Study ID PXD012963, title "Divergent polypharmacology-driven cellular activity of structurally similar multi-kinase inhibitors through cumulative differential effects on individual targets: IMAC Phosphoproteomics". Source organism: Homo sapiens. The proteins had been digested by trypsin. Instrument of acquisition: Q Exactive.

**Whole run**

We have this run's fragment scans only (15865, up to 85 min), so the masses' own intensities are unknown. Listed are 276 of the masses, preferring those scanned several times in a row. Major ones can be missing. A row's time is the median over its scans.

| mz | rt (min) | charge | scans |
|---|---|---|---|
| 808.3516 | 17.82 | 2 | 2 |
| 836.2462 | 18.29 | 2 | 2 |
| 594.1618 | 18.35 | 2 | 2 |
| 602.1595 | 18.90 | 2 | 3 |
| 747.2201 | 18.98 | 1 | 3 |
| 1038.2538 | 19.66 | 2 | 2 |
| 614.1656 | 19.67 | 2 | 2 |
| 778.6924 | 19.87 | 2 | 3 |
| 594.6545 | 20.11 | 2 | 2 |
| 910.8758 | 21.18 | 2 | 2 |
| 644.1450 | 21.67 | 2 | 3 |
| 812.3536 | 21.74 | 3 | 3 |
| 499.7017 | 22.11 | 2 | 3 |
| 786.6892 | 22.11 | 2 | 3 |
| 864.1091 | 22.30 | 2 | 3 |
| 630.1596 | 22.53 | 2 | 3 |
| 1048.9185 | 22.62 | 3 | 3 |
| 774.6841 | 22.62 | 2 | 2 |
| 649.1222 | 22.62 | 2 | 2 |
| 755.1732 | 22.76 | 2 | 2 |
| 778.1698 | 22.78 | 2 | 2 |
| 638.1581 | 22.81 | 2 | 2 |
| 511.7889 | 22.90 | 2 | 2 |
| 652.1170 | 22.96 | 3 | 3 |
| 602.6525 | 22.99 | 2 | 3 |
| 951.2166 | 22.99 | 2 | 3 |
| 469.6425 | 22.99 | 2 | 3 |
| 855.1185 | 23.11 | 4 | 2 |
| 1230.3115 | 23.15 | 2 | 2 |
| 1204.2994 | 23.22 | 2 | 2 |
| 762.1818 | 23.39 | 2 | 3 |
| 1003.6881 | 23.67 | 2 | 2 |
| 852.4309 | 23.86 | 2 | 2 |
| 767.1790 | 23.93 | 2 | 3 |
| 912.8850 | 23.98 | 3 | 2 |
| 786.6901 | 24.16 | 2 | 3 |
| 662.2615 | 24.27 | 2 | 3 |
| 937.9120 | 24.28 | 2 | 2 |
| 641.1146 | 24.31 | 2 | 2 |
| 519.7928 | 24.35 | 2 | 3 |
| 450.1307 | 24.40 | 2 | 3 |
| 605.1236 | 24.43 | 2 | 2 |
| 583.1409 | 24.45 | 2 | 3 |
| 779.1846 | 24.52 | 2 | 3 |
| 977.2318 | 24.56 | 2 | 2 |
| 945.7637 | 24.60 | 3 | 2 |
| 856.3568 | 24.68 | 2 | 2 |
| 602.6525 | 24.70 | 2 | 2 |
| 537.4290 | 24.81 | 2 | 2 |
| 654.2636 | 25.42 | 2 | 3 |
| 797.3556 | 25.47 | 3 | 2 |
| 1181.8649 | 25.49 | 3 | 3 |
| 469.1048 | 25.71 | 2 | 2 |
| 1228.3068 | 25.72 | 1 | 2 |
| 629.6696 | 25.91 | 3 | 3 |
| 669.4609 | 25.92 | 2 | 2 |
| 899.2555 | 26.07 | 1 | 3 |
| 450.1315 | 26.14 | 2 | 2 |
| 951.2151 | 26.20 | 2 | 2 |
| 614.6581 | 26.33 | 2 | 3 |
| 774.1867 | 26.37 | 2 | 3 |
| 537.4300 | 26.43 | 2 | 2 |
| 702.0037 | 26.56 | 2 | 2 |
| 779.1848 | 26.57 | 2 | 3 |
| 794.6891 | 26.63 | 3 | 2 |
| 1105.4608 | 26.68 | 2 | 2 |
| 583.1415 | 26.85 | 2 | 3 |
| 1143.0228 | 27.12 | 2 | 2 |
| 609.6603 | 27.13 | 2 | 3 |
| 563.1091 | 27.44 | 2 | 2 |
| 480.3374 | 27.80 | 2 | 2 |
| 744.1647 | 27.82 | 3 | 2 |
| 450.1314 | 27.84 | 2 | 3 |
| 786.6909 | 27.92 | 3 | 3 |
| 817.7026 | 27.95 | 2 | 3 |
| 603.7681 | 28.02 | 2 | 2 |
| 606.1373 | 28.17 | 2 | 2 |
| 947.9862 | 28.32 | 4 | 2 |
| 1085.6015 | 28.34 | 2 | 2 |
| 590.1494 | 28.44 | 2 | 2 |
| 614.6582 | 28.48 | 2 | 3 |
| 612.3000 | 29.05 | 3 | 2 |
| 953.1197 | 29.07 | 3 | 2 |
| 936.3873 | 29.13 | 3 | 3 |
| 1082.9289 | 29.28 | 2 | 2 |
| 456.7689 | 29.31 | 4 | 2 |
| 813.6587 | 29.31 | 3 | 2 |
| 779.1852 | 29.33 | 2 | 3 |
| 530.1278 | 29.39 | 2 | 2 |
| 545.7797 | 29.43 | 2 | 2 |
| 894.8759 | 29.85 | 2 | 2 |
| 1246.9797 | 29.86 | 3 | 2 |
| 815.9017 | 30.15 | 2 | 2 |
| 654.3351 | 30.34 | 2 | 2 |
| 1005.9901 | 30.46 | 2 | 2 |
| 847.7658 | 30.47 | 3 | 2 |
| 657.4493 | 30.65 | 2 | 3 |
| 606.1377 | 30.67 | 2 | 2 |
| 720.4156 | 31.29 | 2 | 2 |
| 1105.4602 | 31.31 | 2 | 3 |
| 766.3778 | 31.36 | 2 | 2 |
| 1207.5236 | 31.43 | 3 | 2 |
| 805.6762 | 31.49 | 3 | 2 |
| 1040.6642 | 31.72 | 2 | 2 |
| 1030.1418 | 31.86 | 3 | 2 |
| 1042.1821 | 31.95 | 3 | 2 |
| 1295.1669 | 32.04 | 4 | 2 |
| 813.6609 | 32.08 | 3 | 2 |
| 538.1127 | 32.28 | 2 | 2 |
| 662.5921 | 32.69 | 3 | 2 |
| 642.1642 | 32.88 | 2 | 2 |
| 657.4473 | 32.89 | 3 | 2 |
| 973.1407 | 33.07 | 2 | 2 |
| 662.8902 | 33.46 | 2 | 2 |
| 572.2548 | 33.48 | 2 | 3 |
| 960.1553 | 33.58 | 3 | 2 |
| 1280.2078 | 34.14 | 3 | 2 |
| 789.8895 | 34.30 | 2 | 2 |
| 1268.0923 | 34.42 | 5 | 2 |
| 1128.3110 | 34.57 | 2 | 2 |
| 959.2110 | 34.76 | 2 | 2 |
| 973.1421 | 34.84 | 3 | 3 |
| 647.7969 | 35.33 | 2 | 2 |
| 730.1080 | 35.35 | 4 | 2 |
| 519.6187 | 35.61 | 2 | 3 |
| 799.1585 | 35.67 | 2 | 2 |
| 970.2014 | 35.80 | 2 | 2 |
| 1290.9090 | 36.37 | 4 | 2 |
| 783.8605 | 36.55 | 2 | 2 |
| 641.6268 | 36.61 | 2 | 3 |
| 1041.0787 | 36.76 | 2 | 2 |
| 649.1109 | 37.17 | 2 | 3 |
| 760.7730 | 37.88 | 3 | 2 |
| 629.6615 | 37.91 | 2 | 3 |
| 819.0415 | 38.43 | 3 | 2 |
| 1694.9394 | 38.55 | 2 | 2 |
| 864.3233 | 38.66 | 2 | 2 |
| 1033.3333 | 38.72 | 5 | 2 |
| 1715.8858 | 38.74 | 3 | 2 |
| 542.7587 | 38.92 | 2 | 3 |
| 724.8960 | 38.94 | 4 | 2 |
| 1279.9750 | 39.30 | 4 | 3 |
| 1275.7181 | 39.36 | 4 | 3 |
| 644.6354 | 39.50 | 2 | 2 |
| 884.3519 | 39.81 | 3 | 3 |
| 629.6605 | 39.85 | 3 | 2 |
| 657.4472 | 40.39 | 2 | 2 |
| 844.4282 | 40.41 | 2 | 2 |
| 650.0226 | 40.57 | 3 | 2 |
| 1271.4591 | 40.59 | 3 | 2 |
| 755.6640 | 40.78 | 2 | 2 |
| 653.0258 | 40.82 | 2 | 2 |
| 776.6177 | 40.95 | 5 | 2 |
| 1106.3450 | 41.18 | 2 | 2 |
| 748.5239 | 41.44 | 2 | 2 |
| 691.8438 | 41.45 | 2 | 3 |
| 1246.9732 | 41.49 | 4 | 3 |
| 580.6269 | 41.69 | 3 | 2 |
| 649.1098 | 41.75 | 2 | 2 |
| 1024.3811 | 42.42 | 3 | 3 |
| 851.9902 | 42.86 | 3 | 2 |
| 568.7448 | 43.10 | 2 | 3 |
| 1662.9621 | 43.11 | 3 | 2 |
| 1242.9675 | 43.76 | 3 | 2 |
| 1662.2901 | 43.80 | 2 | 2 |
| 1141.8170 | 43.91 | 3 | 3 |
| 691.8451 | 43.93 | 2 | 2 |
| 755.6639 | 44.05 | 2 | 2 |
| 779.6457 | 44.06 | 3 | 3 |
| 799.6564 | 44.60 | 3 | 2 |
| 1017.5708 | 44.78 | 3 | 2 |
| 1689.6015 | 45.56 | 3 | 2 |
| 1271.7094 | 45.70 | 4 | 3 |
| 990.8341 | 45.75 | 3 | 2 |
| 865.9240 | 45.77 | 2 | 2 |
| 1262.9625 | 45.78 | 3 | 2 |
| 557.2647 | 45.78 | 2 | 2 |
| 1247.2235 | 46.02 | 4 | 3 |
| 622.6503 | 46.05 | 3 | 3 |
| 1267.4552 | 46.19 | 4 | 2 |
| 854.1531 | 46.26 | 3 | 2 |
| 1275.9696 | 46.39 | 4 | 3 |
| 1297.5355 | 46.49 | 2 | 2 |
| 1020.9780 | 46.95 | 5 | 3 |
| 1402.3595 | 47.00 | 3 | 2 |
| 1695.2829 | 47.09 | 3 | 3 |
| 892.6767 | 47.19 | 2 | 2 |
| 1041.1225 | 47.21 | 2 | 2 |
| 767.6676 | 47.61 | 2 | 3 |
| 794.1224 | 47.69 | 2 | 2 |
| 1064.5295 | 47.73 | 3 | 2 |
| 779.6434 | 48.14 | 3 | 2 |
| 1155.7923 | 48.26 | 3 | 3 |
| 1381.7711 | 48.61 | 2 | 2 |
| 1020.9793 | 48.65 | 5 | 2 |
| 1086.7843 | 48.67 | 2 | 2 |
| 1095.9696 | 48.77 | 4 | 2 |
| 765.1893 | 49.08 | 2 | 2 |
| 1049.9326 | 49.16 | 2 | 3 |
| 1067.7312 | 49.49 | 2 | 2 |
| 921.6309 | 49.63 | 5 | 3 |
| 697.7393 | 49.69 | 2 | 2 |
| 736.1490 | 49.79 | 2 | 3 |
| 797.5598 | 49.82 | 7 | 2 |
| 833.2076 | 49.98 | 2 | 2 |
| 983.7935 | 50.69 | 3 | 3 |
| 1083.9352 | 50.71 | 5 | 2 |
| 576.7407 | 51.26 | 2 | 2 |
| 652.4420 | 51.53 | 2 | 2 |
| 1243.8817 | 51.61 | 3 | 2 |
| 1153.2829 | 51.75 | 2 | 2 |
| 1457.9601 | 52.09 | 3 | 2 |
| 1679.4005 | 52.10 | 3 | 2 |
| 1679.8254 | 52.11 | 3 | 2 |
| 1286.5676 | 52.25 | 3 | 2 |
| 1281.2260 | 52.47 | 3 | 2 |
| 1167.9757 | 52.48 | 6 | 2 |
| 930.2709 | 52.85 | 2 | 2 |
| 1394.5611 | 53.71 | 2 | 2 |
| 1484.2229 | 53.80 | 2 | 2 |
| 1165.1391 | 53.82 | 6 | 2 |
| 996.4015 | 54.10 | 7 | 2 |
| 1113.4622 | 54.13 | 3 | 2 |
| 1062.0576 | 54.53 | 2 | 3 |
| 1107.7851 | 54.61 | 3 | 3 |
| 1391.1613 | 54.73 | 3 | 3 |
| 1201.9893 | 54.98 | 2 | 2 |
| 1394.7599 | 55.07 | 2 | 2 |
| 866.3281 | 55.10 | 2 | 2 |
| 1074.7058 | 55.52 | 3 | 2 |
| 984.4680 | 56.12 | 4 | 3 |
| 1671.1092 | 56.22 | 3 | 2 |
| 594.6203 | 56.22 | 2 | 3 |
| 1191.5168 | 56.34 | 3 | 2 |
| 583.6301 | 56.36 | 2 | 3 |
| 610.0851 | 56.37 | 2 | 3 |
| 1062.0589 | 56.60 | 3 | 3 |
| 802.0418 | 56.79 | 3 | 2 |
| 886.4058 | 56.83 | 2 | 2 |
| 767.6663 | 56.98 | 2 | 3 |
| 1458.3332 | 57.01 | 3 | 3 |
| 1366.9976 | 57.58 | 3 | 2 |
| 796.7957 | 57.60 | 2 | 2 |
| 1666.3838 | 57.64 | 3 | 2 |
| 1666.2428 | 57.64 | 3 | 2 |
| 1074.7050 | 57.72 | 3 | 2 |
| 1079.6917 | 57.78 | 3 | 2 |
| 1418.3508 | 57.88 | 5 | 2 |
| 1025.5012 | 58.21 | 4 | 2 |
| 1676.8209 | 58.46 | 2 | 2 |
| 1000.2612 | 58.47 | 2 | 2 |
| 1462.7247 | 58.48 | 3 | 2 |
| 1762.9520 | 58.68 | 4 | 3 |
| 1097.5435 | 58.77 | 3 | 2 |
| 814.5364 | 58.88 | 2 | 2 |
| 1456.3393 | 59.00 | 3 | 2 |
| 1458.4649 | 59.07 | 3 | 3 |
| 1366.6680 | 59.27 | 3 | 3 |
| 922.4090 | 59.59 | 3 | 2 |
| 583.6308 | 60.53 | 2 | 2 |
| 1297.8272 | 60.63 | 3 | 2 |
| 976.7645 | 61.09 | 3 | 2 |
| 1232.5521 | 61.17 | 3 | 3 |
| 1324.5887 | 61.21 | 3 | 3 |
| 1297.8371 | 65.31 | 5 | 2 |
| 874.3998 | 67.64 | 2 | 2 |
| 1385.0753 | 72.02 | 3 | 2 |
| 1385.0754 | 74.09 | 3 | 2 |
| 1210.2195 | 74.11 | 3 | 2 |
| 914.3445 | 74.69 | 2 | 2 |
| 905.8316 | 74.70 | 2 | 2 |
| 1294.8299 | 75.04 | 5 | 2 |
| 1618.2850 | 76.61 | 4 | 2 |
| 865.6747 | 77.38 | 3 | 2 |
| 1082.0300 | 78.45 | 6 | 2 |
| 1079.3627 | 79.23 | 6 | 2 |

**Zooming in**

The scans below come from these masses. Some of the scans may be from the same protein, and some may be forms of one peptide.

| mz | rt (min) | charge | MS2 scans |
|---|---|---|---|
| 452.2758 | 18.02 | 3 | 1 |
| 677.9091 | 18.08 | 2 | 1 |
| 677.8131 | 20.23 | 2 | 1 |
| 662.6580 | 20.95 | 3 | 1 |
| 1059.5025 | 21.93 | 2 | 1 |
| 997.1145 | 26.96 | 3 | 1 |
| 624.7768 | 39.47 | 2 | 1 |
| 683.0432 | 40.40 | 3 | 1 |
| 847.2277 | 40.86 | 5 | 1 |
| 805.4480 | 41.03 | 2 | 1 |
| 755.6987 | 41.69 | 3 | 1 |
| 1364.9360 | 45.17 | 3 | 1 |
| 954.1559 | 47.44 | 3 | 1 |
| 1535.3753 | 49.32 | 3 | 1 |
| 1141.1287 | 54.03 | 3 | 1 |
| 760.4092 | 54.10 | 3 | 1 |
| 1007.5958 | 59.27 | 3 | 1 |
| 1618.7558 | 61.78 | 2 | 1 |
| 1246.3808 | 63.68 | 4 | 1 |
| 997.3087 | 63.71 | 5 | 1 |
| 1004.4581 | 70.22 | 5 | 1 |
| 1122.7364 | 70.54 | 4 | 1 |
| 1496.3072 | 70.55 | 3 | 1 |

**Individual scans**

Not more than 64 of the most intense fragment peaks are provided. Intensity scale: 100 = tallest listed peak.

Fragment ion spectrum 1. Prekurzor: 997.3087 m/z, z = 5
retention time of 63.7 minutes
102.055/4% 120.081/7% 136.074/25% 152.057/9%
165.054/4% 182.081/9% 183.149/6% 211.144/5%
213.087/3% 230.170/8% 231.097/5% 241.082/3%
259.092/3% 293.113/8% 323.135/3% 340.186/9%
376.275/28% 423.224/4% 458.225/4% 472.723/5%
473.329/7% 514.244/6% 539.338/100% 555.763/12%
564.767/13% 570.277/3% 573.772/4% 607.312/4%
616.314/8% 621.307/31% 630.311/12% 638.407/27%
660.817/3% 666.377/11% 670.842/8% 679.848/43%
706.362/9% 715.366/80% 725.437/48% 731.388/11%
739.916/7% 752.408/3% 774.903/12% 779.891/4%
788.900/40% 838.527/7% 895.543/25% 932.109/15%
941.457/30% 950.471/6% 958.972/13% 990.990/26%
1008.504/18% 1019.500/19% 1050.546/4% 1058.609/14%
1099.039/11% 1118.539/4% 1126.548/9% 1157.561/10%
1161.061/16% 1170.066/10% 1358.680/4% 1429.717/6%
Proposed peptide: (tmt)-RY(ph)SDLTTLVAFPSSSVYPTK(tmt)DEENNPLETEYGLSVYK(tmt) isolated at M+2
Conf.: 35%
Other possibilities: (tmt)-RYS(ph)DLTTLVAFPSSSVYPTK(tmt)DEENNPLETEYGLSVYK(tmt) isolated at M+2 - 30%; (tmt)-RYSDLTT(ph)LVAFPSSSVYPTK(tmt)DEENNPLETEYGLSVYK(tmt) isolated at M+2 - 10%; (tmt)-RYSDLT(ph)TLVAFPSSSVYPTK(tmt)DEENNPLETEYGLSVYK(tmt) isolated at M+2 - 10%
Ions assigned under the best match:
* 102.055 = imm(E)
* 120.081 = imm(F)
* 136.074 = imm(Y)
* 183.149 = internal PL-CO
* 211.144 = internal PL
* 213.087 = internal ET-H2O
* 230.170 = cleaved tag
* 231.097 = internal ET
* 241.082 = internal EE-H2O
* 259.092 = internal EE
* 293.113 = internal EY
* 340.186 = internal PLE
* 376.275 = y1
* 458.225 = internal PSSSV
* 472.723 = b5²⁺
* 514.244 = b6-H2O²⁺
* 539.338 = y2
* 564.767 = b7-H2O²⁺
* 570.277 = internal PLETE
* 573.772 = b7²⁺
* 621.307 = b8-H2O²⁺
* 630.311 = b8²⁺
* 638.407 = y3
* 670.842 = b9-H2O²⁺
* 679.848 = b9²⁺
* 706.362 = b10-H2O²⁺
* 715.366 = b10²⁺
* 725.437 = y4
* 779.891 = b11-H2O²⁺
* 788.900 = b11²⁺
* 838.527 = y5
* 895.543 = y6
* 958.972 = b15-H2O²⁺
* 1008.504 = b16-H2O²⁺
* 1058.609 = y7
* 1099.039 = b17²⁺
* 1118.539 = b25³⁺
* 1358.680 = b9
* 1429.717 = b10

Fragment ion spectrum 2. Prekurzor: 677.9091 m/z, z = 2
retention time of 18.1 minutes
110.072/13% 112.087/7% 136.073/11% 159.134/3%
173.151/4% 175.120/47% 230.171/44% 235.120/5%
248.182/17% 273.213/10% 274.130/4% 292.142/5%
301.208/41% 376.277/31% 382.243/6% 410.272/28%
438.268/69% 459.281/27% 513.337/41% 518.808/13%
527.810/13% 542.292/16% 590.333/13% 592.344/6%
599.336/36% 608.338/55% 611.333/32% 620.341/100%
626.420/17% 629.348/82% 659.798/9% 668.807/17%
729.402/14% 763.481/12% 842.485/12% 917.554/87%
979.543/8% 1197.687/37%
Proposed peptide: (tmt)-AHPGHLHK(tmt)
Conf.: 99%
Ions assigned:
* 110.072 = imm(H)
* 230.171 = cleaved tag
* 235.120 = internal HP
* 273.213 = a1
* 292.142 = internal HPG
* 301.208 = b1
* 376.277 = y1
* 382.243 = y4²⁺
* 410.272 = a2
* 438.268 = b2
* 459.281 = y6²⁺
* 513.337 = y2
* 527.810 = y7²⁺
* 592.344 = b4
* 626.420 = y3
* 729.402 = b5
* 763.481 = y4
* 842.485 = b6
* 917.554 = y6
* 979.543 = b7

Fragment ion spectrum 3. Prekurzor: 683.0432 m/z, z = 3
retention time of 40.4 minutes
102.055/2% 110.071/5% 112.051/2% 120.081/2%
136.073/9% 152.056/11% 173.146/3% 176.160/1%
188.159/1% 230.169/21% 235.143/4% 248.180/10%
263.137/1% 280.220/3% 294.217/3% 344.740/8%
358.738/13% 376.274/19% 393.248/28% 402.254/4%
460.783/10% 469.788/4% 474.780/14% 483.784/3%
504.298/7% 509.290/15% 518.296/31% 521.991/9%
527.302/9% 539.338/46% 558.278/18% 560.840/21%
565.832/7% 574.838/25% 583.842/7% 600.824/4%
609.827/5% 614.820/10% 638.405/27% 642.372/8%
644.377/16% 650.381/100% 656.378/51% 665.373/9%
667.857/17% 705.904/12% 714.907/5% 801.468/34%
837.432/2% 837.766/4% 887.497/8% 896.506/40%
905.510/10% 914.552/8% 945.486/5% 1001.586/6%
Proposed peptide: (tmt)-K(tmt)ES(ph)YSIYVYK(tmt)
Conf.: 90%
Other possibilities: (tmt)-K(tmt)ESYS(ph)IYVYK(tmt) - 5%
Ions assigned under the best match:
* 102.055 = imm(E)
* 136.073 = imm(Y)
* 230.169 = cleaved tag
* 235.143 = internal YV-CO
* 263.137 = internal YV
* 294.217 = b1²⁺
* 358.738 = b2²⁺
* 376.274 = y1
* 393.248 = b3-H3PO4²⁺
* 474.780 = b4-H3PO4²⁺
* 518.296 = b5-H3PO4²⁺
* 539.338 = y2
* 558.278 = b5-H2O²⁺
* 574.838 = b6-H3PO4²⁺
* 614.820 = b6-H2O²⁺
* 638.405 = y3
* 650.381 = precursor-H3PO4³⁺
* 705.904 = b8-H3PO4²⁺
* 801.468 = y4
* 914.552 = y5
* 1001.586 = y6

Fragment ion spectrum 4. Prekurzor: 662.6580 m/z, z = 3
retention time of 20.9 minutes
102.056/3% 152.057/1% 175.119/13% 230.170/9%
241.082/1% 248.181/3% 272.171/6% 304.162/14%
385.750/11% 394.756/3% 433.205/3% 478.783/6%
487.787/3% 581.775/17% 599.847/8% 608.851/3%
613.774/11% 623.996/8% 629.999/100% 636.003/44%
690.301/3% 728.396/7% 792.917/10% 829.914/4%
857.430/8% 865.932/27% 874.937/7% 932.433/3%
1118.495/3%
Proposed peptide: (tmt)-GGK(tmt)S(ph)GELEQEEER
Conf.: 99%
Ions assigned:
* 102.056 = imm(E)
* 175.119 = y1
* 230.170 = cleaved tag
* 304.162 = y2
* 385.750 = b4-H3PO4²⁺
* 433.205 = y3
* 478.783 = b6-H3PO4²⁺
* 599.847 = b8-H3PO4²⁺
* 629.999 = precursor-H3PO4³⁺
* 690.301 = y5
* 728.396 = b10-H3PO4²⁺
* 792.917 = b11-H3PO4²⁺
* 932.433 = y7
* 1118.495 = y9

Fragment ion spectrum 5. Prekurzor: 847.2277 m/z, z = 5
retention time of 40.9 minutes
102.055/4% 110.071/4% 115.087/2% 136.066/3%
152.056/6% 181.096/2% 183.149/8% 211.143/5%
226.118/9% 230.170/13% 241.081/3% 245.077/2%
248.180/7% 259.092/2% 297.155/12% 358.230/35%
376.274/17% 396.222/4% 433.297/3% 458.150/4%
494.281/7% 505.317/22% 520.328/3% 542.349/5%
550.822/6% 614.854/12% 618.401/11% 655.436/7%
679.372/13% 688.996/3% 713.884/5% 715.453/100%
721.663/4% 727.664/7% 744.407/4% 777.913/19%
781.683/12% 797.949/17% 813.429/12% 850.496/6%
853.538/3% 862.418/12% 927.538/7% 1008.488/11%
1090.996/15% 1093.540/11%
Proposed peptide: (tmt)-GPGAPGLAHLQES(ph)QAGS(ph)DTDVEEGK(tmt)APQAVPLEK(tmt) isolated at M+1
Conf.: 60%
Other possibilities: (tmt)-GPGAPGLAHLQES(ph)QAGSDT(ph)DVEEGK(tmt)APQAVPLEK(tmt) isolated at M+1 - 25%
Ions assigned under the best match:
* 102.055 = imm(E)
* 110.071 = imm(H)
* 183.149 = internal PL-CO
* 211.143 = internal PL
* 226.118 = internal PQ
* 230.170 = cleaved tag
* 241.081 = internal EE-H2O
* 259.092 = internal EE
* 297.155 = internal APQ
* 358.230 = y4²⁺
* 376.274 = y1
* 396.222 = internal PQAV
* 494.281 = b9²⁺
* 505.317 = y2
* 550.822 = b10²⁺
* 614.854 = b11²⁺
* 618.401 = y3
* 679.372 = b12²⁺
* 713.884 = b13-H3PO4²⁺
* 715.453 = y4
* 777.913 = b14-H3PO4²⁺
* 813.429 = b15-H3PO4²⁺
* 850.496 = b8
* 862.418 = b15²⁺
* 927.538 = y13²⁺
* 1090.996 = b20-H3PO4²⁺

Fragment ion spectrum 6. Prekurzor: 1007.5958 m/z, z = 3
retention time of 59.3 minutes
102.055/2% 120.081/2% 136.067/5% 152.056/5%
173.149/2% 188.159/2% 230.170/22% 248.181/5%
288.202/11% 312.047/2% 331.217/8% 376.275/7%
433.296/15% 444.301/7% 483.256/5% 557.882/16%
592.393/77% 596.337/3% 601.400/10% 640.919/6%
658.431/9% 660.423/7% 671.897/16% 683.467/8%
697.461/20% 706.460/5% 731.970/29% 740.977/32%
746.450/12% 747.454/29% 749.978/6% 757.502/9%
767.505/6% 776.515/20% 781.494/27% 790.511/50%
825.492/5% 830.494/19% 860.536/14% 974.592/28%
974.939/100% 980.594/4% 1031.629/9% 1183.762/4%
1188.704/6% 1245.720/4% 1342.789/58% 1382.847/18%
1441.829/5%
Proposed peptide: (tmt)-TITLVK(tmt)S(ph)PISVPGGSALISNLGK(tmt) isolated at M+1
Conf.: 99%
Ions assigned:
* 230.170 = cleaved tag
* 331.217 = b1
* 376.275 = y1
* 433.296 = y2
* 444.301 = b2
* 483.256 = internal PGGSAL
* 557.882 = b6²⁺
* 592.393 = b7-H3PO4²⁺
* 640.919 = b8-H3PO4²⁺
* 658.431 = b4
* 660.423 = y4
* 671.897 = y12²⁺
* 697.461 = b9-H3PO4²⁺
* 740.977 = b10-H3PO4²⁺
* 746.450 = b9²⁺
* 747.454 = y5
* 757.502 = b5
* 790.511 = b11-H3PO4²⁺
* 830.494 = b11-H2O²⁺
* 860.536 = y6
* 1031.629 = b17-H3PO4²⁺
* 1188.704 = y10
* 1342.789 = y12

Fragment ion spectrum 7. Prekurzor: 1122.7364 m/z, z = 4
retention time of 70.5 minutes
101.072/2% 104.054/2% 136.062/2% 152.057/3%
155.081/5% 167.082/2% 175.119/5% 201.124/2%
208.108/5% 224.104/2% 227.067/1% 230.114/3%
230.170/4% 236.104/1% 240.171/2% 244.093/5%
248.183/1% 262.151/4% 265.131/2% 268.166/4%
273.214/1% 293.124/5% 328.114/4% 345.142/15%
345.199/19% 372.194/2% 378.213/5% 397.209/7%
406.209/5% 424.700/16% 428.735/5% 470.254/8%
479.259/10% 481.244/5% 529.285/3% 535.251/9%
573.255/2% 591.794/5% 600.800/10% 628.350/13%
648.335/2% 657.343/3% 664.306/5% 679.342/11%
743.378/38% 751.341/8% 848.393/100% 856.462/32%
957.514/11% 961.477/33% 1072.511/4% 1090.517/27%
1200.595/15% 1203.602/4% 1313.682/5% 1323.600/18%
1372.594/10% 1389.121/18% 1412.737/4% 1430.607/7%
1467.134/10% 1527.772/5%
Proposed peptide: (tmt)-DPSVDITQDLVDES(ph)EEERFDDMSS(ph)PGLELPSC(cam)ELSR isolated at M+2
Conf.: 85%
Other possibilities: (tmt)-DPSVDITQDLVDES(ph)EEERFDDMS(ph)SPGLELPSC(cam)ELSR isolated at M+2 - 10%
Ions assigned under the best match:
* 101.072 = imm(Q)
* 104.054 = imm(M)
* 155.081 = internal PG
* 175.119 = y1
* 201.124 = internal LS
* 230.114 = internal TQ
* 230.170 = cleaved tag
* 244.093 = internal QD
* 262.151 = y2
* 268.166 = internal PGL
* 345.142 = internal TQD
* 345.199 = b1
* 397.209 = internal PGLE
* 424.700 = y7²⁺
* 481.244 = y8²⁺
* 529.285 = b3
* 628.350 = b4
* 664.306 = y5
* 679.342 = y12²⁺
* 743.378 = b5
* 751.341 = y6
* 848.393 = y7
* 856.462 = b6
* 957.514 = b7
* 961.477 = y8
* 1072.511 = y9-H2O
* 1090.517 = y9
* 1200.595 = b9
* 1203.602 = y10
* 1313.682 = b10
* 1323.600 = b21-H3PO4²⁺
* 1372.594 = b21²⁺
* 1389.121 = b22-H3PO4²⁺
* 1412.737 = b11
* 1527.772 = b12

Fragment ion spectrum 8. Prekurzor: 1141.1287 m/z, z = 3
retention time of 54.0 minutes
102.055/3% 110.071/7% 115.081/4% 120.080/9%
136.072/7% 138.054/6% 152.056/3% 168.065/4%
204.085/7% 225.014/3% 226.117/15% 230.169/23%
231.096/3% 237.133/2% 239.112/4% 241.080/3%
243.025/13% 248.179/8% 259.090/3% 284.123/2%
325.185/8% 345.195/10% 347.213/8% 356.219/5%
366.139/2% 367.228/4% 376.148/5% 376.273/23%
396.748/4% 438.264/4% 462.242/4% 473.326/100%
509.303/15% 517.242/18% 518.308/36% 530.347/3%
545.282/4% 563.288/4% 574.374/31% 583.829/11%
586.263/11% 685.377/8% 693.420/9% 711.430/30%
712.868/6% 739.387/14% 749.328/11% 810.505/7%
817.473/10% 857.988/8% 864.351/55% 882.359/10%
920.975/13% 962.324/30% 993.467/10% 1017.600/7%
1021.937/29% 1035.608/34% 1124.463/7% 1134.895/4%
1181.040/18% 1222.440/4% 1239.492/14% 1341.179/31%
Proposed peptide: (tmt)-DGDS(ph)YDPYDFS(ph)DTEEEMPQVHTPK(tmt) isolated at M+1
Conf.: 80%
Other possibilities: (tmt)-DGDS(ph)YDPYDFSDT(ph)EEEMPQVHTPK(tmt) isolated at M+1 - 20%
Ions assigned under the best match:
* 102.055 = imm(E)
* 110.071 = imm(H)
* 120.080 = imm(F)
* 226.117 = internal PQ
* 230.169 = cleaved tag
* 231.096 = internal TE
* 237.133 = internal VH
* 239.112 = internal HT
* 241.080 = internal EE-H2O
* 259.090 = internal EE
* 325.185 = internal PQV
* 345.195 = b1
* 347.213 = y4-H2O²⁺
* 356.219 = y4²⁺
* 376.148 = internal YDP
* 376.273 = y1
* 396.748 = y5-H2O²⁺
* 462.242 = internal PQVH
* 473.326 = y2
* 509.303 = y7-H2O²⁺
* 517.242 = b3
* 518.308 = y7²⁺
* 563.288 = internal PQVHT
* 574.374 = y3
* 583.829 = y8²⁺
* 586.263 = b4-H3PO4
* 693.420 = y4-H2O
* 711.430 = y4
* 712.868 = y10²⁺
* 749.328 = b5-H3PO4
* 810.505 = y5
* 864.351 = b6-H3PO4
* 962.324 = b6
* 993.467 = y15-H3PO4²⁺
* 1017.600 = y7-H2O
* 1035.608 = y7
* 1124.463 = b8-H3PO4
* 1181.040 = y18-H3PO4²⁺
* 1222.440 = b8
* 1239.492 = b9-H3PO4

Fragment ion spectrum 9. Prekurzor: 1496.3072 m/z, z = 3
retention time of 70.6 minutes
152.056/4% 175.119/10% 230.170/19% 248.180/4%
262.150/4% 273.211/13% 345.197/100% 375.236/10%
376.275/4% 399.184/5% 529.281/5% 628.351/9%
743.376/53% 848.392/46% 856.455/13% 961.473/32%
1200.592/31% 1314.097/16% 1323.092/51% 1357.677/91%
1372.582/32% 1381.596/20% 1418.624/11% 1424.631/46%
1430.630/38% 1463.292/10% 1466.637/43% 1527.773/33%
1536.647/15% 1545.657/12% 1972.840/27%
Proposed peptide: (tmt)-DPSVDITQDLVDES(ph)EEERFDDMSS(ph)PGLELPSC(cam)ELSR isolated at M+1
Conf.: 75%
Other possibilities: (tmt)-DPSVDITQDLVDES(ph)EEERFDDMS(ph)SPGLELPSC(cam)ELSR isolated at M+1 - 10%; (tmt)-DPSVDITQDLVDESEEERFDDMS(ph)S(ph)PGLELPSC(cam)ELSR isolated at M+1 - 5%
Ions assigned under the best match:
* 175.119 = y1
* 230.170 = cleaved tag
* 262.150 = y2
* 345.197 = b1
* 375.236 = y3
* 399.184 = internal PSVD
* 529.281 = b3
* 628.351 = b4
* 743.376 = b5
* 848.392 = y7
* 856.455 = b6
* 961.473 = y8
* 1200.592 = b9
* 1357.677 = y12
* 1372.582 = b21²⁺
* 1527.773 = b12

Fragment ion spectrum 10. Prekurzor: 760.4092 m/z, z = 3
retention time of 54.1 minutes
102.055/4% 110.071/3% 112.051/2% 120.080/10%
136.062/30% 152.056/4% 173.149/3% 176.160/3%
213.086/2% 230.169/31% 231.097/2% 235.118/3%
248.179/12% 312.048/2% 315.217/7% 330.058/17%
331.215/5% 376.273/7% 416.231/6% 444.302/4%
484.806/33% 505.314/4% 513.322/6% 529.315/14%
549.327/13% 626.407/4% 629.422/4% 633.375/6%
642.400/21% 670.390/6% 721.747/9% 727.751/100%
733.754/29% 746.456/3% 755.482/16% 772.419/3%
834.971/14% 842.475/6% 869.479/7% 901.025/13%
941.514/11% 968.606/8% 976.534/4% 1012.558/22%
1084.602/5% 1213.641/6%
Proposed peptide: (tmt)-TLS(ph)ISELEEPLEPK(tmt)R
Conf.: 85%
Ions assigned:
* 102.055 = imm(E)
* 230.169 = cleaved tag
* 315.217 = y3²⁺
* 331.215 = b1
* 444.302 = b2
* 484.806 = y6²⁺
* 513.322 = b3-H3PO4
* 549.327 = y7²⁺
* 626.407 = b4-H3PO4
* 629.422 = y3
* 670.390 = y9²⁺
* 727.751 = precursor-H3PO4³⁺
* 834.971 = y12²⁺
* 842.475 = b6-H3PO4
* 869.479 = y13-H3PO4²⁺
* 968.606 = y6
* 1084.602 = b8-H3PO4
* 1213.641 = b9-H3PO4

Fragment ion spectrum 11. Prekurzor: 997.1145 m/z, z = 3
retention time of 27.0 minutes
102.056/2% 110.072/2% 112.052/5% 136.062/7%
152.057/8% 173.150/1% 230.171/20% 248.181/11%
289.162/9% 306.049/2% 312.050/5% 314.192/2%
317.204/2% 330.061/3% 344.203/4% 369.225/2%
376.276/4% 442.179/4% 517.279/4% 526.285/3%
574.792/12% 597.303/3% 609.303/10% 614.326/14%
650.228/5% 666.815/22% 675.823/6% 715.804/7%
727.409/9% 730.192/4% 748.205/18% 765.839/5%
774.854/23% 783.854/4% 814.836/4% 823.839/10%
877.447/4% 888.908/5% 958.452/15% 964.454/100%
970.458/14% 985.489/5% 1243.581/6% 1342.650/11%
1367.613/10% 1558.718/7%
Proposed peptide: (tmt)-SQTTTERDS(ph)DTDVEEEELPVENR isolated at M+1
Conf.: 98%
Ions assigned:
* 102.056 = imm(E)
* 230.171 = cleaved tag
* 289.162 = y2
* 317.204 = b1
* 574.792 = b8²⁺
* 597.303 = y5-NH3
* 609.303 = b9-H3PO4²⁺
* 614.326 = y5
* 666.815 = b10-H3PO4²⁺
* 715.804 = b10²⁺
* 727.409 = y6
* 774.854 = b12-H3PO4²⁺
* 814.836 = b12-H2O²⁺
* 823.839 = b12²⁺
* 877.447 = b6
* 888.908 = b14-H3PO4²⁺
* 985.489 = y8
* 1243.581 = y10
* 1342.650 = y11
* 1558.718 = y13

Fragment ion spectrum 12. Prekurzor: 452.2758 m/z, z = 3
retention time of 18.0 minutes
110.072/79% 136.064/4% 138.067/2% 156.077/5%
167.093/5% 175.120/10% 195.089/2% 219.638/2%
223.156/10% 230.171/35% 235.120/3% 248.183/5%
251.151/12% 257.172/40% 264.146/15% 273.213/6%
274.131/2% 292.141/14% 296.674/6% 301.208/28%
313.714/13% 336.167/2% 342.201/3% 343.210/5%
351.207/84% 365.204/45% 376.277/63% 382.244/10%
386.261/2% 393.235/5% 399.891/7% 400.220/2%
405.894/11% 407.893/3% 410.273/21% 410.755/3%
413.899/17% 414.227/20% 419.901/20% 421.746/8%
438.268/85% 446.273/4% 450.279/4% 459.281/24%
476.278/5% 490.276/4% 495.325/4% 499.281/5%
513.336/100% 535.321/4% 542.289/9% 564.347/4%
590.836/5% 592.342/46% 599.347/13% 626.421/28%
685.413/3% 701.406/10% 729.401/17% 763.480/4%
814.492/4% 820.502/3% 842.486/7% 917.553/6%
The same neutral mass as scan 2, at another charge and at about the same time. The peaks in common include that scan's b6, y1, y2, y3, y4, y4²⁺, y6 and y6²⁺.
Proposed peptide: (tmt)-AHPGHLHK(tmt)
Conf.: 99%
Ions assigned:
* 110.072 = imm(H)
* 167.093 = internal GH-CO
* 195.089 = internal GH
* 219.638 = b2²⁺
* 223.156 = internal HL-CO
* 230.171 = cleaved tag
* 235.120 = internal HP
* 251.151 = internal HL
* 257.172 = y2²⁺
* 273.213 = a1
* 292.141 = internal HPG
* 296.674 = b4²⁺
* 301.208 = b1
* 313.714 = y3²⁺
* 365.204 = b5²⁺
* 376.277 = y1
* 382.244 = y4²⁺
* 410.273 = a2
* 410.755 = y5²⁺
* 421.746 = b6²⁺
* 438.268 = b2
* 446.273 = precursor-H2O³⁺
* 459.281 = y6²⁺
* 490.276 = b7²⁺
* 495.325 = y2-H2O
* 513.336 = y2
* 535.321 = b3
* 542.289 = internal PGHLH
* 564.347 = a4
* 592.342 = b4
* 626.421 = y3
* 701.406 = a5
* 729.401 = b5
* 763.480 = y4
* 814.492 = a6
* 820.502 = y5
* 842.486 = b6
* 917.553 = y6

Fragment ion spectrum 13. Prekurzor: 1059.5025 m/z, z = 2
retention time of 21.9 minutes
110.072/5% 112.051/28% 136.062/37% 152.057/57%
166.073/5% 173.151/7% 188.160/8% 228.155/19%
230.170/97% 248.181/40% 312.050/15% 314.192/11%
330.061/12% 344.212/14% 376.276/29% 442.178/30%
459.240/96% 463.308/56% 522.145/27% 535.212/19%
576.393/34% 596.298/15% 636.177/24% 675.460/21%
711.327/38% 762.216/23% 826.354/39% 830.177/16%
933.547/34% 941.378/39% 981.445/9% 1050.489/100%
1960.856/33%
Proposed peptide: (tmt)-NDHDDDEDEEVISK(tmt)
Conf.: 99%
Ions assigned:
* 110.072 = imm(H)
* 230.170 = cleaved tag
* 344.212 = b1
* 376.276 = y1
* 459.240 = b2
* 463.308 = y2
* 576.393 = y3
* 596.298 = b3
* 675.460 = y4
* 711.327 = b4
* 826.354 = b5
* 933.547 = y6
* 941.378 = b6
* 1050.489 = precursor-H2O²⁺

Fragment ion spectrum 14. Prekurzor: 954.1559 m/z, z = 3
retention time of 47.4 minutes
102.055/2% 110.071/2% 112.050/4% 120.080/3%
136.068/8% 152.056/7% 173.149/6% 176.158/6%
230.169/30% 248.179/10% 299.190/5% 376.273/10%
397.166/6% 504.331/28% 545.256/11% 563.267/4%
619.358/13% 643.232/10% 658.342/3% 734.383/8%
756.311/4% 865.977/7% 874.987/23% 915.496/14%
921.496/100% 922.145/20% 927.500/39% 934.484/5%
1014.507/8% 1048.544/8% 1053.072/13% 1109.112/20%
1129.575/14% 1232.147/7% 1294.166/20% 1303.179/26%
Proposed peptide: (tmt)-S(ph)MDLGIADETK(tmt)LNTVDDQK(tmt)
Conf.: 99%
Ions assigned:
* 102.055 = imm(E)
* 230.169 = cleaved tag
* 376.273 = y1
* 397.166 = b1
* 504.331 = y2
* 545.256 = b3-H3PO4
* 619.358 = y3
* 643.232 = b3
* 658.342 = b4-H3PO4
* 734.383 = y4
* 756.311 = b4
* 865.977 = y11-H2O²⁺
* 874.987 = y11²⁺
* 921.496 = precursor-H3PO4³⁺
* 1014.507 = b14²⁺
* 1048.544 = y7
* 1053.072 = y15²⁺

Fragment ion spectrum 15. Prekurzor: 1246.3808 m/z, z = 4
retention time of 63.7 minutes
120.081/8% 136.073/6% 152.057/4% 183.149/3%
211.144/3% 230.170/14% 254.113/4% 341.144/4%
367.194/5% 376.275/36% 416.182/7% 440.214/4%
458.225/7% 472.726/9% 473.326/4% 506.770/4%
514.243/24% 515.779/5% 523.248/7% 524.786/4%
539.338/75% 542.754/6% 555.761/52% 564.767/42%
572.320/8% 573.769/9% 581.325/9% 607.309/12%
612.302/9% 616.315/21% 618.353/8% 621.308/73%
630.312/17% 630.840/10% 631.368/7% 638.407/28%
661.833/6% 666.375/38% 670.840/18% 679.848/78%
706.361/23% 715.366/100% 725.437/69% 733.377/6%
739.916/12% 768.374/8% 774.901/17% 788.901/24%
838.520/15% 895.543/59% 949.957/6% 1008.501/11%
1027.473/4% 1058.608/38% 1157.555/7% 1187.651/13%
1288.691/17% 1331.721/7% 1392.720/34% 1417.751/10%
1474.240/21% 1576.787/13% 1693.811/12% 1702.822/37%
Proposed peptide: (tmt)-RYS(ph)DLTTLVAFPSSSVYPTK(tmt)DEENNPLETEYGLSVYK(tmt) isolated at M+2
Conf.: 99%
Ions assigned:
* 120.081 = imm(F)
* 136.073 = imm(Y)
* 183.149 = internal PL-CO
* 211.144 = internal PL
* 230.170 = cleaved tag
* 367.194 = b4-H3PO4²⁺
* 376.275 = y1
* 416.182 = b4²⁺
* 458.225 = internal PSSSV
* 472.726 = b5²⁺
* 514.243 = b6-H2O²⁺
* 523.248 = b6²⁺
* 524.786 = b7-H3PO4²⁺
* 539.338 = y2
* 564.767 = b7-H2O²⁺
* 573.769 = b7²⁺
* 581.325 = b8-H3PO4²⁺
* 618.353 = b3-H3PO4
* 621.308 = b8-H2O²⁺
* 630.312 = b8²⁺
* 638.407 = y3
* 666.375 = b10-H3PO4²⁺
* 670.840 = b9-H2O²⁺
* 679.848 = b9²⁺
* 706.361 = b10-H2O²⁺
* 715.366 = b10²⁺
* 725.437 = y4
* 733.377 = b4-H3PO4
* 739.916 = b11-H3PO4²⁺
* 788.901 = b11²⁺
* 838.520 = y5
* 895.543 = y6
* 1008.501 = b16-H2O²⁺
* 1027.473 = b6-H2O
* 1058.608 = y7
* 1187.651 = y8
* 1288.691 = y9
* 1392.720 = y20²⁺
* 1417.751 = y10
* 1474.240 = y21²⁺
* 1576.787 = b11

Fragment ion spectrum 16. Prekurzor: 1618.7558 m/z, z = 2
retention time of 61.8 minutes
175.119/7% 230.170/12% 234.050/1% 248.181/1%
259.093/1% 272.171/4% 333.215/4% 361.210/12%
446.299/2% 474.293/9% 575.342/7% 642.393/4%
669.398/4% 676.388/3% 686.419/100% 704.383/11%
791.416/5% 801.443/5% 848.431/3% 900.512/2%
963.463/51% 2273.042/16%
Proposed peptide: (tmt)-MLTESGDPEEEEEEEEELVDPLTTVR isolated at M+2
Conf.: 90%
Ions assigned:
* 175.119 = y1
* 230.170 = cleaved tag
* 259.093 = internal EE
* 333.215 = a1
* 361.210 = b1
* 446.299 = a2
* 474.293 = b2
* 575.342 = b3
* 676.388 = a4
* 686.419 = y6
* 704.383 = b4
* 791.416 = b5
* 801.443 = y7
* 848.431 = b6
* 900.512 = y8
* 963.463 = b7

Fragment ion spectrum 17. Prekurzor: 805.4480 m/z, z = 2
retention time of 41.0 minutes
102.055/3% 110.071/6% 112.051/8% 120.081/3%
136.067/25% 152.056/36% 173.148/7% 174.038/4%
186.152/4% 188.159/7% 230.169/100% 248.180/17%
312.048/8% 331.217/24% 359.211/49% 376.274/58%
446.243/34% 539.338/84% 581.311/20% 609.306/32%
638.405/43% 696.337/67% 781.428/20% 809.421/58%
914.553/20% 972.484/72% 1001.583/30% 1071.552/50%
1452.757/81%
Against scan 3, the neutral mass is about 437.23 Da lighter. The peaks in common include scan 3's y1, y2, y3, y5 and y6.
Proposed peptide: (tmt)-ESYSIYVYK(tmt)
Conf.: 99%
Ions assigned:
* 102.055 = imm(E)
* 230.169 = cleaved tag
* 331.217 = a1
* 359.211 = b1
* 376.274 = y1
* 446.243 = b2
* 539.338 = y2
* 581.311 = a3
* 609.306 = b3
* 638.405 = y3
* 696.337 = b4
* 781.428 = a5
* 809.421 = b5
* 914.553 = y5
* 972.484 = b6
* 1001.583 = y6
* 1071.552 = b7

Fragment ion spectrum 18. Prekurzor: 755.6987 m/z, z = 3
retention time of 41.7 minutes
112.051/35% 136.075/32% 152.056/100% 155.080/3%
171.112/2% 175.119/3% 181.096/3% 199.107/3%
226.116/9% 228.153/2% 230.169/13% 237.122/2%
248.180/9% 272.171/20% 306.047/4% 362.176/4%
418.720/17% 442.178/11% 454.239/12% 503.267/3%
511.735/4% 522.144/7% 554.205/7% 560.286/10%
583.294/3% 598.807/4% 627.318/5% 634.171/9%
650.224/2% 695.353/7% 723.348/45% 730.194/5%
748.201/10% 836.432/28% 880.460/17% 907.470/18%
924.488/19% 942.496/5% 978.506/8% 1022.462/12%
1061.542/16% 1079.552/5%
Proposed peptide: (tmt)-GSEGYLAATYPTVGQTS(ph)PR isolated at M+1
Conf.: 90%
Other possibilities: (tmt)-GSEGYLAATYPTVGQT(ph)SPR isolated at M+1 - 5%
Ions assigned under the best match:
* 136.075 = imm(Y)
* 171.112 = internal PT-CO
* 175.119 = y1
* 181.096 = internal PT-H2O
* 199.107 = internal PT
* 230.169 = cleaved tag
* 272.171 = y2
* 503.267 = b3
* 511.735 = y9²⁺
* 560.286 = b4
* 627.318 = y6-H3PO4
* 695.353 = a5
* 723.348 = b5
* 836.432 = b6
* 907.470 = b7
* 924.488 = y9-H3PO4
* 978.506 = b8
* 1022.462 = y9
* 1061.542 = b9-H2O
* 1079.552 = b9

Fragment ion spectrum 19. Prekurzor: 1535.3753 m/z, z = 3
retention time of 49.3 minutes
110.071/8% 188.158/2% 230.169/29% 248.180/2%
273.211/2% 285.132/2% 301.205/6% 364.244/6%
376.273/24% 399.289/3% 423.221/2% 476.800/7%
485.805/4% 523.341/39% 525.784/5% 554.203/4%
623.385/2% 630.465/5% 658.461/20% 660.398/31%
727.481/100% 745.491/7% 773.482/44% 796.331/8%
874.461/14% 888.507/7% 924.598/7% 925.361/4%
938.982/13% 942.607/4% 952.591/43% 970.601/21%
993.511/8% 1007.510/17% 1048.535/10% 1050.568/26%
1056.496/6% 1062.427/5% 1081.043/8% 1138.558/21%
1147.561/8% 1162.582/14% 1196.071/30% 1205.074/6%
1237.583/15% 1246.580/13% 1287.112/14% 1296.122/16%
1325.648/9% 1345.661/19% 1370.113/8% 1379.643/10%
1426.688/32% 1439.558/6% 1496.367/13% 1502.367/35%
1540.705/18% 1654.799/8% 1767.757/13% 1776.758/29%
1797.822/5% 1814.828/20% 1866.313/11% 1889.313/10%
Proposed peptide: (tmt)-AK(tmt)S(ph)PQPPVEEEDEHFDDTVVC(cam)LDTYNC(cam)DLHFK(tmt) isolated at M+2
Conf.: 99%
Ions assigned:
* 110.071 = imm(H)
* 230.169 = cleaved tag
* 273.211 = a1
* 285.132 = internal HF
* 301.205 = b1
* 364.244 = b3-H3PO4²⁺
* 376.273 = y1
* 423.221 = internal PPVE
* 476.800 = b5-H3PO4²⁺
* 523.341 = y2
* 525.784 = b5²⁺
* 623.385 = b8-H3PO4²⁺
* 630.465 = a2
* 658.461 = b2
* 660.398 = y3
* 727.481 = b3-H3PO4
* 773.482 = y4
* 874.461 = b12-H3PO4²⁺
* 888.507 = y5
* 938.982 = b13-H3PO4²⁺
* 952.591 = b5-H3PO4
* 1007.510 = b14-H3PO4²⁺
* 1048.535 = y6
* 1050.568 = b5
* 1056.496 = b14²⁺
* 1081.043 = b15-H3PO4²⁺
* 1138.558 = b16-H3PO4²⁺
* 1162.582 = y7
* 1196.071 = b17-H3PO4²⁺
* 1296.122 = b19-H3PO4²⁺
* 1325.648 = y8
* 1345.661 = b20-H3PO4²⁺
* 1370.113 = y20-H2O²⁺
* 1426.688 = y9
* 1654.799 = y11
* 1814.828 = y12

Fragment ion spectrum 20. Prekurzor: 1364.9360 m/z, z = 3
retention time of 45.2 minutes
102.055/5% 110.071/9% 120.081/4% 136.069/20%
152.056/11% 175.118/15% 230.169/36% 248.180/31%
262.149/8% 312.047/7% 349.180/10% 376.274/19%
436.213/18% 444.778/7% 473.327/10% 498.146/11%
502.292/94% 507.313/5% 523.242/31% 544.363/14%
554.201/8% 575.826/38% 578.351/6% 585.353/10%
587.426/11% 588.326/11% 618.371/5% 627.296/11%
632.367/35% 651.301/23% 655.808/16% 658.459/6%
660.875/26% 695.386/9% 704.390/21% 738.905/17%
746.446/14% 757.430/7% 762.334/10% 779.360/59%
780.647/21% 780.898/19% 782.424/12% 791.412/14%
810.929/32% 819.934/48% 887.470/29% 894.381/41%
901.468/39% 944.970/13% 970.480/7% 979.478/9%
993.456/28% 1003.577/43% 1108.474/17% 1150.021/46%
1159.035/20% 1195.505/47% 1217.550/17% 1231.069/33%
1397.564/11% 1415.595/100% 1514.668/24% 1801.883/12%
Proposed peptide: (tmt)-K(tmt)ATEDFLGSSSGYSS(ph)EDDYVGYSDVDQQSSSSR isolated at M+1
Conf.: 35%
Other possibilities: (tmt)-K(tmt)ATEDFLGSS(ph)SGYSSEDDYVGYSDVDQQSSSSR isolated at M+1 - 30%; (tmt)-K(tmt)ATEDFLGS(ph)SSGYSSEDDYVGYSDVDQQSSSSR isolated at M+1 - 15%; (tmt)-K(tmt)ATEDFLGSSSGYS(ph)SEDDYVGYSDVDQQSSSSR isolated at M+1 - 5%
Ions assigned under the best match:
* 102.055 = imm(E)
* 120.081 = imm(F)
* 175.118 = y1
* 230.169 = cleaved tag
* 262.149 = y2
* 349.180 = y3
* 436.213 = y4
* 444.778 = b4²⁺
* 502.292 = b5²⁺
* 523.242 = y5
* 575.826 = b6²⁺
* 587.426 = b1
* 632.367 = b7²⁺
* 651.301 = y6
* 658.459 = b2
* 660.875 = b8²⁺
* 695.386 = b9-H2O²⁺
* 704.390 = b9²⁺
* 738.905 = b10-H2O²⁺
* 762.334 = y7-NH3
* 779.360 = y7
* 782.424 = b11-H2O²⁺
* 810.929 = b12-H2O²⁺
* 819.934 = b12²⁺
* 894.381 = y8
* 901.468 = b13²⁺
* 944.970 = b14²⁺
* 979.478 = b15-H3PO4²⁺
* 993.456 = y9
* 1003.577 = b5
* 1108.474 = y10
* 1159.035 = b18-H3PO4²⁺
* 1195.505 = y11
* 1397.564 = y13-H2O
* 1415.595 = y13
* 1514.668 = y14

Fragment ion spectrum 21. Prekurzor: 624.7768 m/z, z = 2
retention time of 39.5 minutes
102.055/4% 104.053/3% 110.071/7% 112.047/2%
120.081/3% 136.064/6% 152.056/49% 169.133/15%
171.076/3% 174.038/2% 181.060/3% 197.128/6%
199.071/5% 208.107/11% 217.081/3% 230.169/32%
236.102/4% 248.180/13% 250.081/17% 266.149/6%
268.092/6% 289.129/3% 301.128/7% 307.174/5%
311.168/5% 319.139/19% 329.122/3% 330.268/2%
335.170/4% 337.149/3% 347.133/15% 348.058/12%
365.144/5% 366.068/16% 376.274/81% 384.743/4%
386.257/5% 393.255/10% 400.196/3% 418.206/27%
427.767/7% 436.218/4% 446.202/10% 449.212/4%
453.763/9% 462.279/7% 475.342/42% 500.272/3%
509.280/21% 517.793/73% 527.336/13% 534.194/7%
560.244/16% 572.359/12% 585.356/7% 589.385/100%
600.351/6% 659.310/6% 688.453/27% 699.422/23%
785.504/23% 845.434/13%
Proposed peptide: (ac)-SS(ph)S(ph)PVNVK(tmt)
Conf.: 60%
Other possibilities: (ac)-S(ph)SS(ph)PVNVK(tmt) - 35%
Ions assigned under the best match:
* 102.055 = a1
* 199.071 = b2-H3PO4
* 230.169 = cleaved tag
* 311.168 = internal PVN
* 366.068 = b3-H3PO4
* 376.274 = y1
* 384.743 = y5-NH3²⁺
* 393.255 = y5²⁺
* 427.767 = y6-H3PO4²⁺
* 475.342 = y2
* 572.359 = y3-NH3
* 589.385 = y3
* 688.453 = y4
* 785.504 = y5

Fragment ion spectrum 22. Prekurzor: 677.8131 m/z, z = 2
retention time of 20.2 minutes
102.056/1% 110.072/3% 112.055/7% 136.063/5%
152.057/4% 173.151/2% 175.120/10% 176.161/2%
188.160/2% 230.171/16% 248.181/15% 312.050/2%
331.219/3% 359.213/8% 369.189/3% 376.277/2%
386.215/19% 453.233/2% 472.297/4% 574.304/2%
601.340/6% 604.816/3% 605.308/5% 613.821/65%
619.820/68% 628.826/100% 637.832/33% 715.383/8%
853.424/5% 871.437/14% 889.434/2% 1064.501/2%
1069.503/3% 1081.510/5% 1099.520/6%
Proposed peptide: (tmt)-EIENSS(ph)PNR
Conf.: 90%
Other possibilities: (tmt)-EIENS(ph)SPNR - 10%
Ions assigned under the best match:
* 102.056 = imm(E)
* 175.120 = y1
* 230.171 = cleaved tag
* 331.219 = a1
* 359.213 = b1
* 369.189 = y3-NH3
* 386.215 = y3
* 472.297 = b2
* 601.340 = b3
* 628.826 = precursor-H3PO4²⁺
* 715.383 = b4
* 871.437 = b6-H3PO4

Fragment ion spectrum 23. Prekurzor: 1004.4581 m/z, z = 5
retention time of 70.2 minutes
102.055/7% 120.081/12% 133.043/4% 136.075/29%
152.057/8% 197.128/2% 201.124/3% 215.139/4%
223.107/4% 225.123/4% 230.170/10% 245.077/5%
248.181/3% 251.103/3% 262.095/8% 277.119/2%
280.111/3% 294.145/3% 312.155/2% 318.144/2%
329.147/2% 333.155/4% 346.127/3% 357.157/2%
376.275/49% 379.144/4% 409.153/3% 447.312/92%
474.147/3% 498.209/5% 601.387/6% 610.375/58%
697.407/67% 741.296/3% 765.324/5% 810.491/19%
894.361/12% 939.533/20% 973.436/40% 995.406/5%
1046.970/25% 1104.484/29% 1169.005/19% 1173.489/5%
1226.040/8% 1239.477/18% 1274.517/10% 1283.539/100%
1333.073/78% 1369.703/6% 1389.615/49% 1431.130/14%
Proposed peptide: (tmt)-TC(cam)NC(cam)ETEDYGEK(tmt)FDENDVITC(cam)FANFESDEVELSYAK(tmt) isolated at M+2
Conf.: 75%
Other possibilities: (tmt)-TC(cam)NC(cam)ETEDYGEK(tmt)FDENDVITC(cam)FAN(deam)FESDEVELSYAK(tmt) isolated at M+1 - 25%
Ions assigned under the best match:
* 102.055 = imm(E)
* 120.081 = imm(F)
* 133.043 = imm(C(cam))
* 136.075 = imm(Y)
* 197.128 = internal IT-H2O
* 201.124 = internal LS
* 215.139 = internal IT
* 223.107 = internal SY-CO
* 230.170 = cleaved tag
* 245.077 = internal ED
* 251.103 = internal SY
* 277.119 = internal FE
* 329.147 = internal NDV
* 333.155 = internal FAN
* 376.275 = y1
* 379.144 = internal C(cam)FA
* 409.153 = internal TC(cam)F
* 447.312 = y2
* 474.147 = internal DEND
* 610.375 = y3
* 697.407 = y4
* 765.324 = b4
* 810.491 = y5
* 894.361 = b5
* 939.533 = y6
* 973.436 = b12²⁺
* 995.406 = b6
* 1046.970 = b13²⁺
* 1104.484 = b14²⁺
* 1169.005 = b15²⁺
* 1239.477 = b8
* 1283.539 = b17²⁺
* 1333.073 = b18²⁺
* 1369.703 = y10
* 1389.615 = b19²⁺
* 1431.130 = b20-H2O²⁺

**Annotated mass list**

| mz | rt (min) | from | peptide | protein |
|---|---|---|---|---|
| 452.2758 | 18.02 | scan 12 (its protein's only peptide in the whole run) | (tmt)-AHPGHLHK(tmt) | IGFBPL1 (rests on one peptide) |
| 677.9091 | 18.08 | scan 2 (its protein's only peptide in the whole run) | (tmt)-AHPGHLHK(tmt) | IGFBPL1 (rests on one peptide) |
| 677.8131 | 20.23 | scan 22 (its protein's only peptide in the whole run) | (tmt)-EIENSS(ph)PNR (site uncertain) | TUT4 (rests on one peptide) |
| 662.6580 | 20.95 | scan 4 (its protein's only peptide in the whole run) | (tmt)-GGK(tmt)S(ph)GELEQEEER | CHGA (rests on one peptide) |
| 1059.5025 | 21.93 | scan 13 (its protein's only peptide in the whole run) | (tmt)-NDHDDDEDEEVISK(tmt) | GTF3C1 (rests on one peptide) |
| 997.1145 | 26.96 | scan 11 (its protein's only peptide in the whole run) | (tmt)-SQTTTERDS(ph)DTDVEEEELPVENR isolated at M+1 | MDC1 (rests on one peptide) |
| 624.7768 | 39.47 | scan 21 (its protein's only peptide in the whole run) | (ac)-SS(ph)S(ph)PVNVK(tmt) (site uncertain) | HNRNPU (rests on one peptide) |
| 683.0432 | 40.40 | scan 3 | (tmt)-K(tmt)ES(ph)YSIYVYK(tmt) (site uncertain) | H2BC11 (or a close relative) |
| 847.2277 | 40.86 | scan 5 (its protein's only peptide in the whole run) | (tmt)-GPGAPGLAHLQES(ph)QAGS(ph)DTDVEEGK(tmt)APQAVPLEK(tmt) isolated at M+1 (site uncertain) | MDC1 (rests on one peptide) |
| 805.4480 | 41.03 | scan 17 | (tmt)-ESYSIYVYK(tmt) | H2BC11 (or a close relative) |
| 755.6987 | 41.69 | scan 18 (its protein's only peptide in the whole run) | (tmt)-GSEGYLAATYPTVGQTS(ph)PR isolated at M+1 (site uncertain) | NF1 (rests on one peptide) |
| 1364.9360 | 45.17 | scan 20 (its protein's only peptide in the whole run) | (tmt)-K(tmt)ATEDFLGSSSGYSS(ph)EDDYVGYSDVDQQSSSSR isolated at M+1 (site uncertain) | SUN2 (rests on one peptide) |
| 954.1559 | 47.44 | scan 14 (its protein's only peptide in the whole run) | (tmt)-S(ph)MDLGIADETK(tmt)LNTVDDQK(tmt) | PARD3 (rests on one peptide) |
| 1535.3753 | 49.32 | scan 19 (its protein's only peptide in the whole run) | (tmt)-AK(tmt)S(ph)PQPPVEEEDEHFDDTVVC(cam)LDTYNC(cam)DLHFK(tmt) isolated at M+2 | HNRNPU (rests on one peptide) |
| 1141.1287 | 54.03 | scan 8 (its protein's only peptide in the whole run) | (tmt)-DGDS(ph)YDPYDFS(ph)DTEEEMPQVHTPK(tmt) isolated at M+1 (site uncertain) | MCM3 (rests on one peptide) |
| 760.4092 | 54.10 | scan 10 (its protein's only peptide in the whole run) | (tmt)-TLS(ph)ISELEEPLEPK(tmt)R | XKR5 (rests on one peptide) |
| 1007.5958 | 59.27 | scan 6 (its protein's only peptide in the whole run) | (tmt)-TITLVK(tmt)S(ph)PISVPGGSALISNLGK(tmt) isolated at M+1 | HCFC1 (rests on one peptide) |
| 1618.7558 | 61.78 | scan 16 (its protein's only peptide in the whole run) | (tmt)-MLTESGDPEEEEEEEEELVDPLTTVR isolated at M+2 | UQCRHL (or a close relative) (rests on one peptide) |
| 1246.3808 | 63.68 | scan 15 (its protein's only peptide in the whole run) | (tmt)-RYS(ph)DLTTLVAFPSSSVYPTK(tmt)DEENNPLETEYGLSVYK(tmt) isolated at M+2 | MCM3 (rests on one peptide) |
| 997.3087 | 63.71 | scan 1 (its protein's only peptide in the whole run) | (tmt)-RY(ph)SDLTTLVAFPSSSVYPTK(tmt)DEENNPLETEYGLSVYK(tmt) isolated at M+2 (only a guess) | MCM3, if the peptide is right (rests on one peptide) |
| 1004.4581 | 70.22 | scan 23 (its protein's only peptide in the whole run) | (tmt)-TC(cam)NC(cam)ETEDYGEK(tmt)FDENDVITC(cam)FANFESDEVELSYAK(tmt) isolated at M+2 (uncertain) | HNRNPU (rests on one peptide) |
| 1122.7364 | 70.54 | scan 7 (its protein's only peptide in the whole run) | (tmt)-DPSVDITQDLVDES(ph)EEERFDDMSS(ph)PGLELPSC(cam)ELSR isolated at M+2 (site uncertain) | PPP4R3A (rests on one peptide) |
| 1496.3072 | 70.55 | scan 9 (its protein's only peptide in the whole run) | (tmt)-DPSVDITQDLVDES(ph)EEERFDDMSS(ph)PGLELPSC(cam)ELSR isolated at M+1 (site uncertain) | PPP4R3A (rests on one peptide) |

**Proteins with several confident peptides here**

- Scans 3 and 17: 2 peptides of Histone H2B type 1-J (H2BC11, P06899). These scans cover residues 35-44 of its 126 residues. Each could also come from a close relative.
- Scans 5 and 11: 2 peptides of Mediator of DNA damage checkpoint protein 1 (MDC1, Q14676). These scans cover residues 360-393 and 445-467 of its 2089 residues.
- Scans 8 and 15: 2 peptides of DNA replication licensing factor MCM3 (MCM3, P25205). These scans cover residues 158-194 and 701-724 of its 808 residues. Scan 1 may belong here too.
- Scans 19, 21 and 23: 3 peptides of Heterogeneous nuclear ribonucleoprotein U (HNRNPU, Q00839). These scans cover residues 2-9, 269-300 and 388-423 of its 825 residues.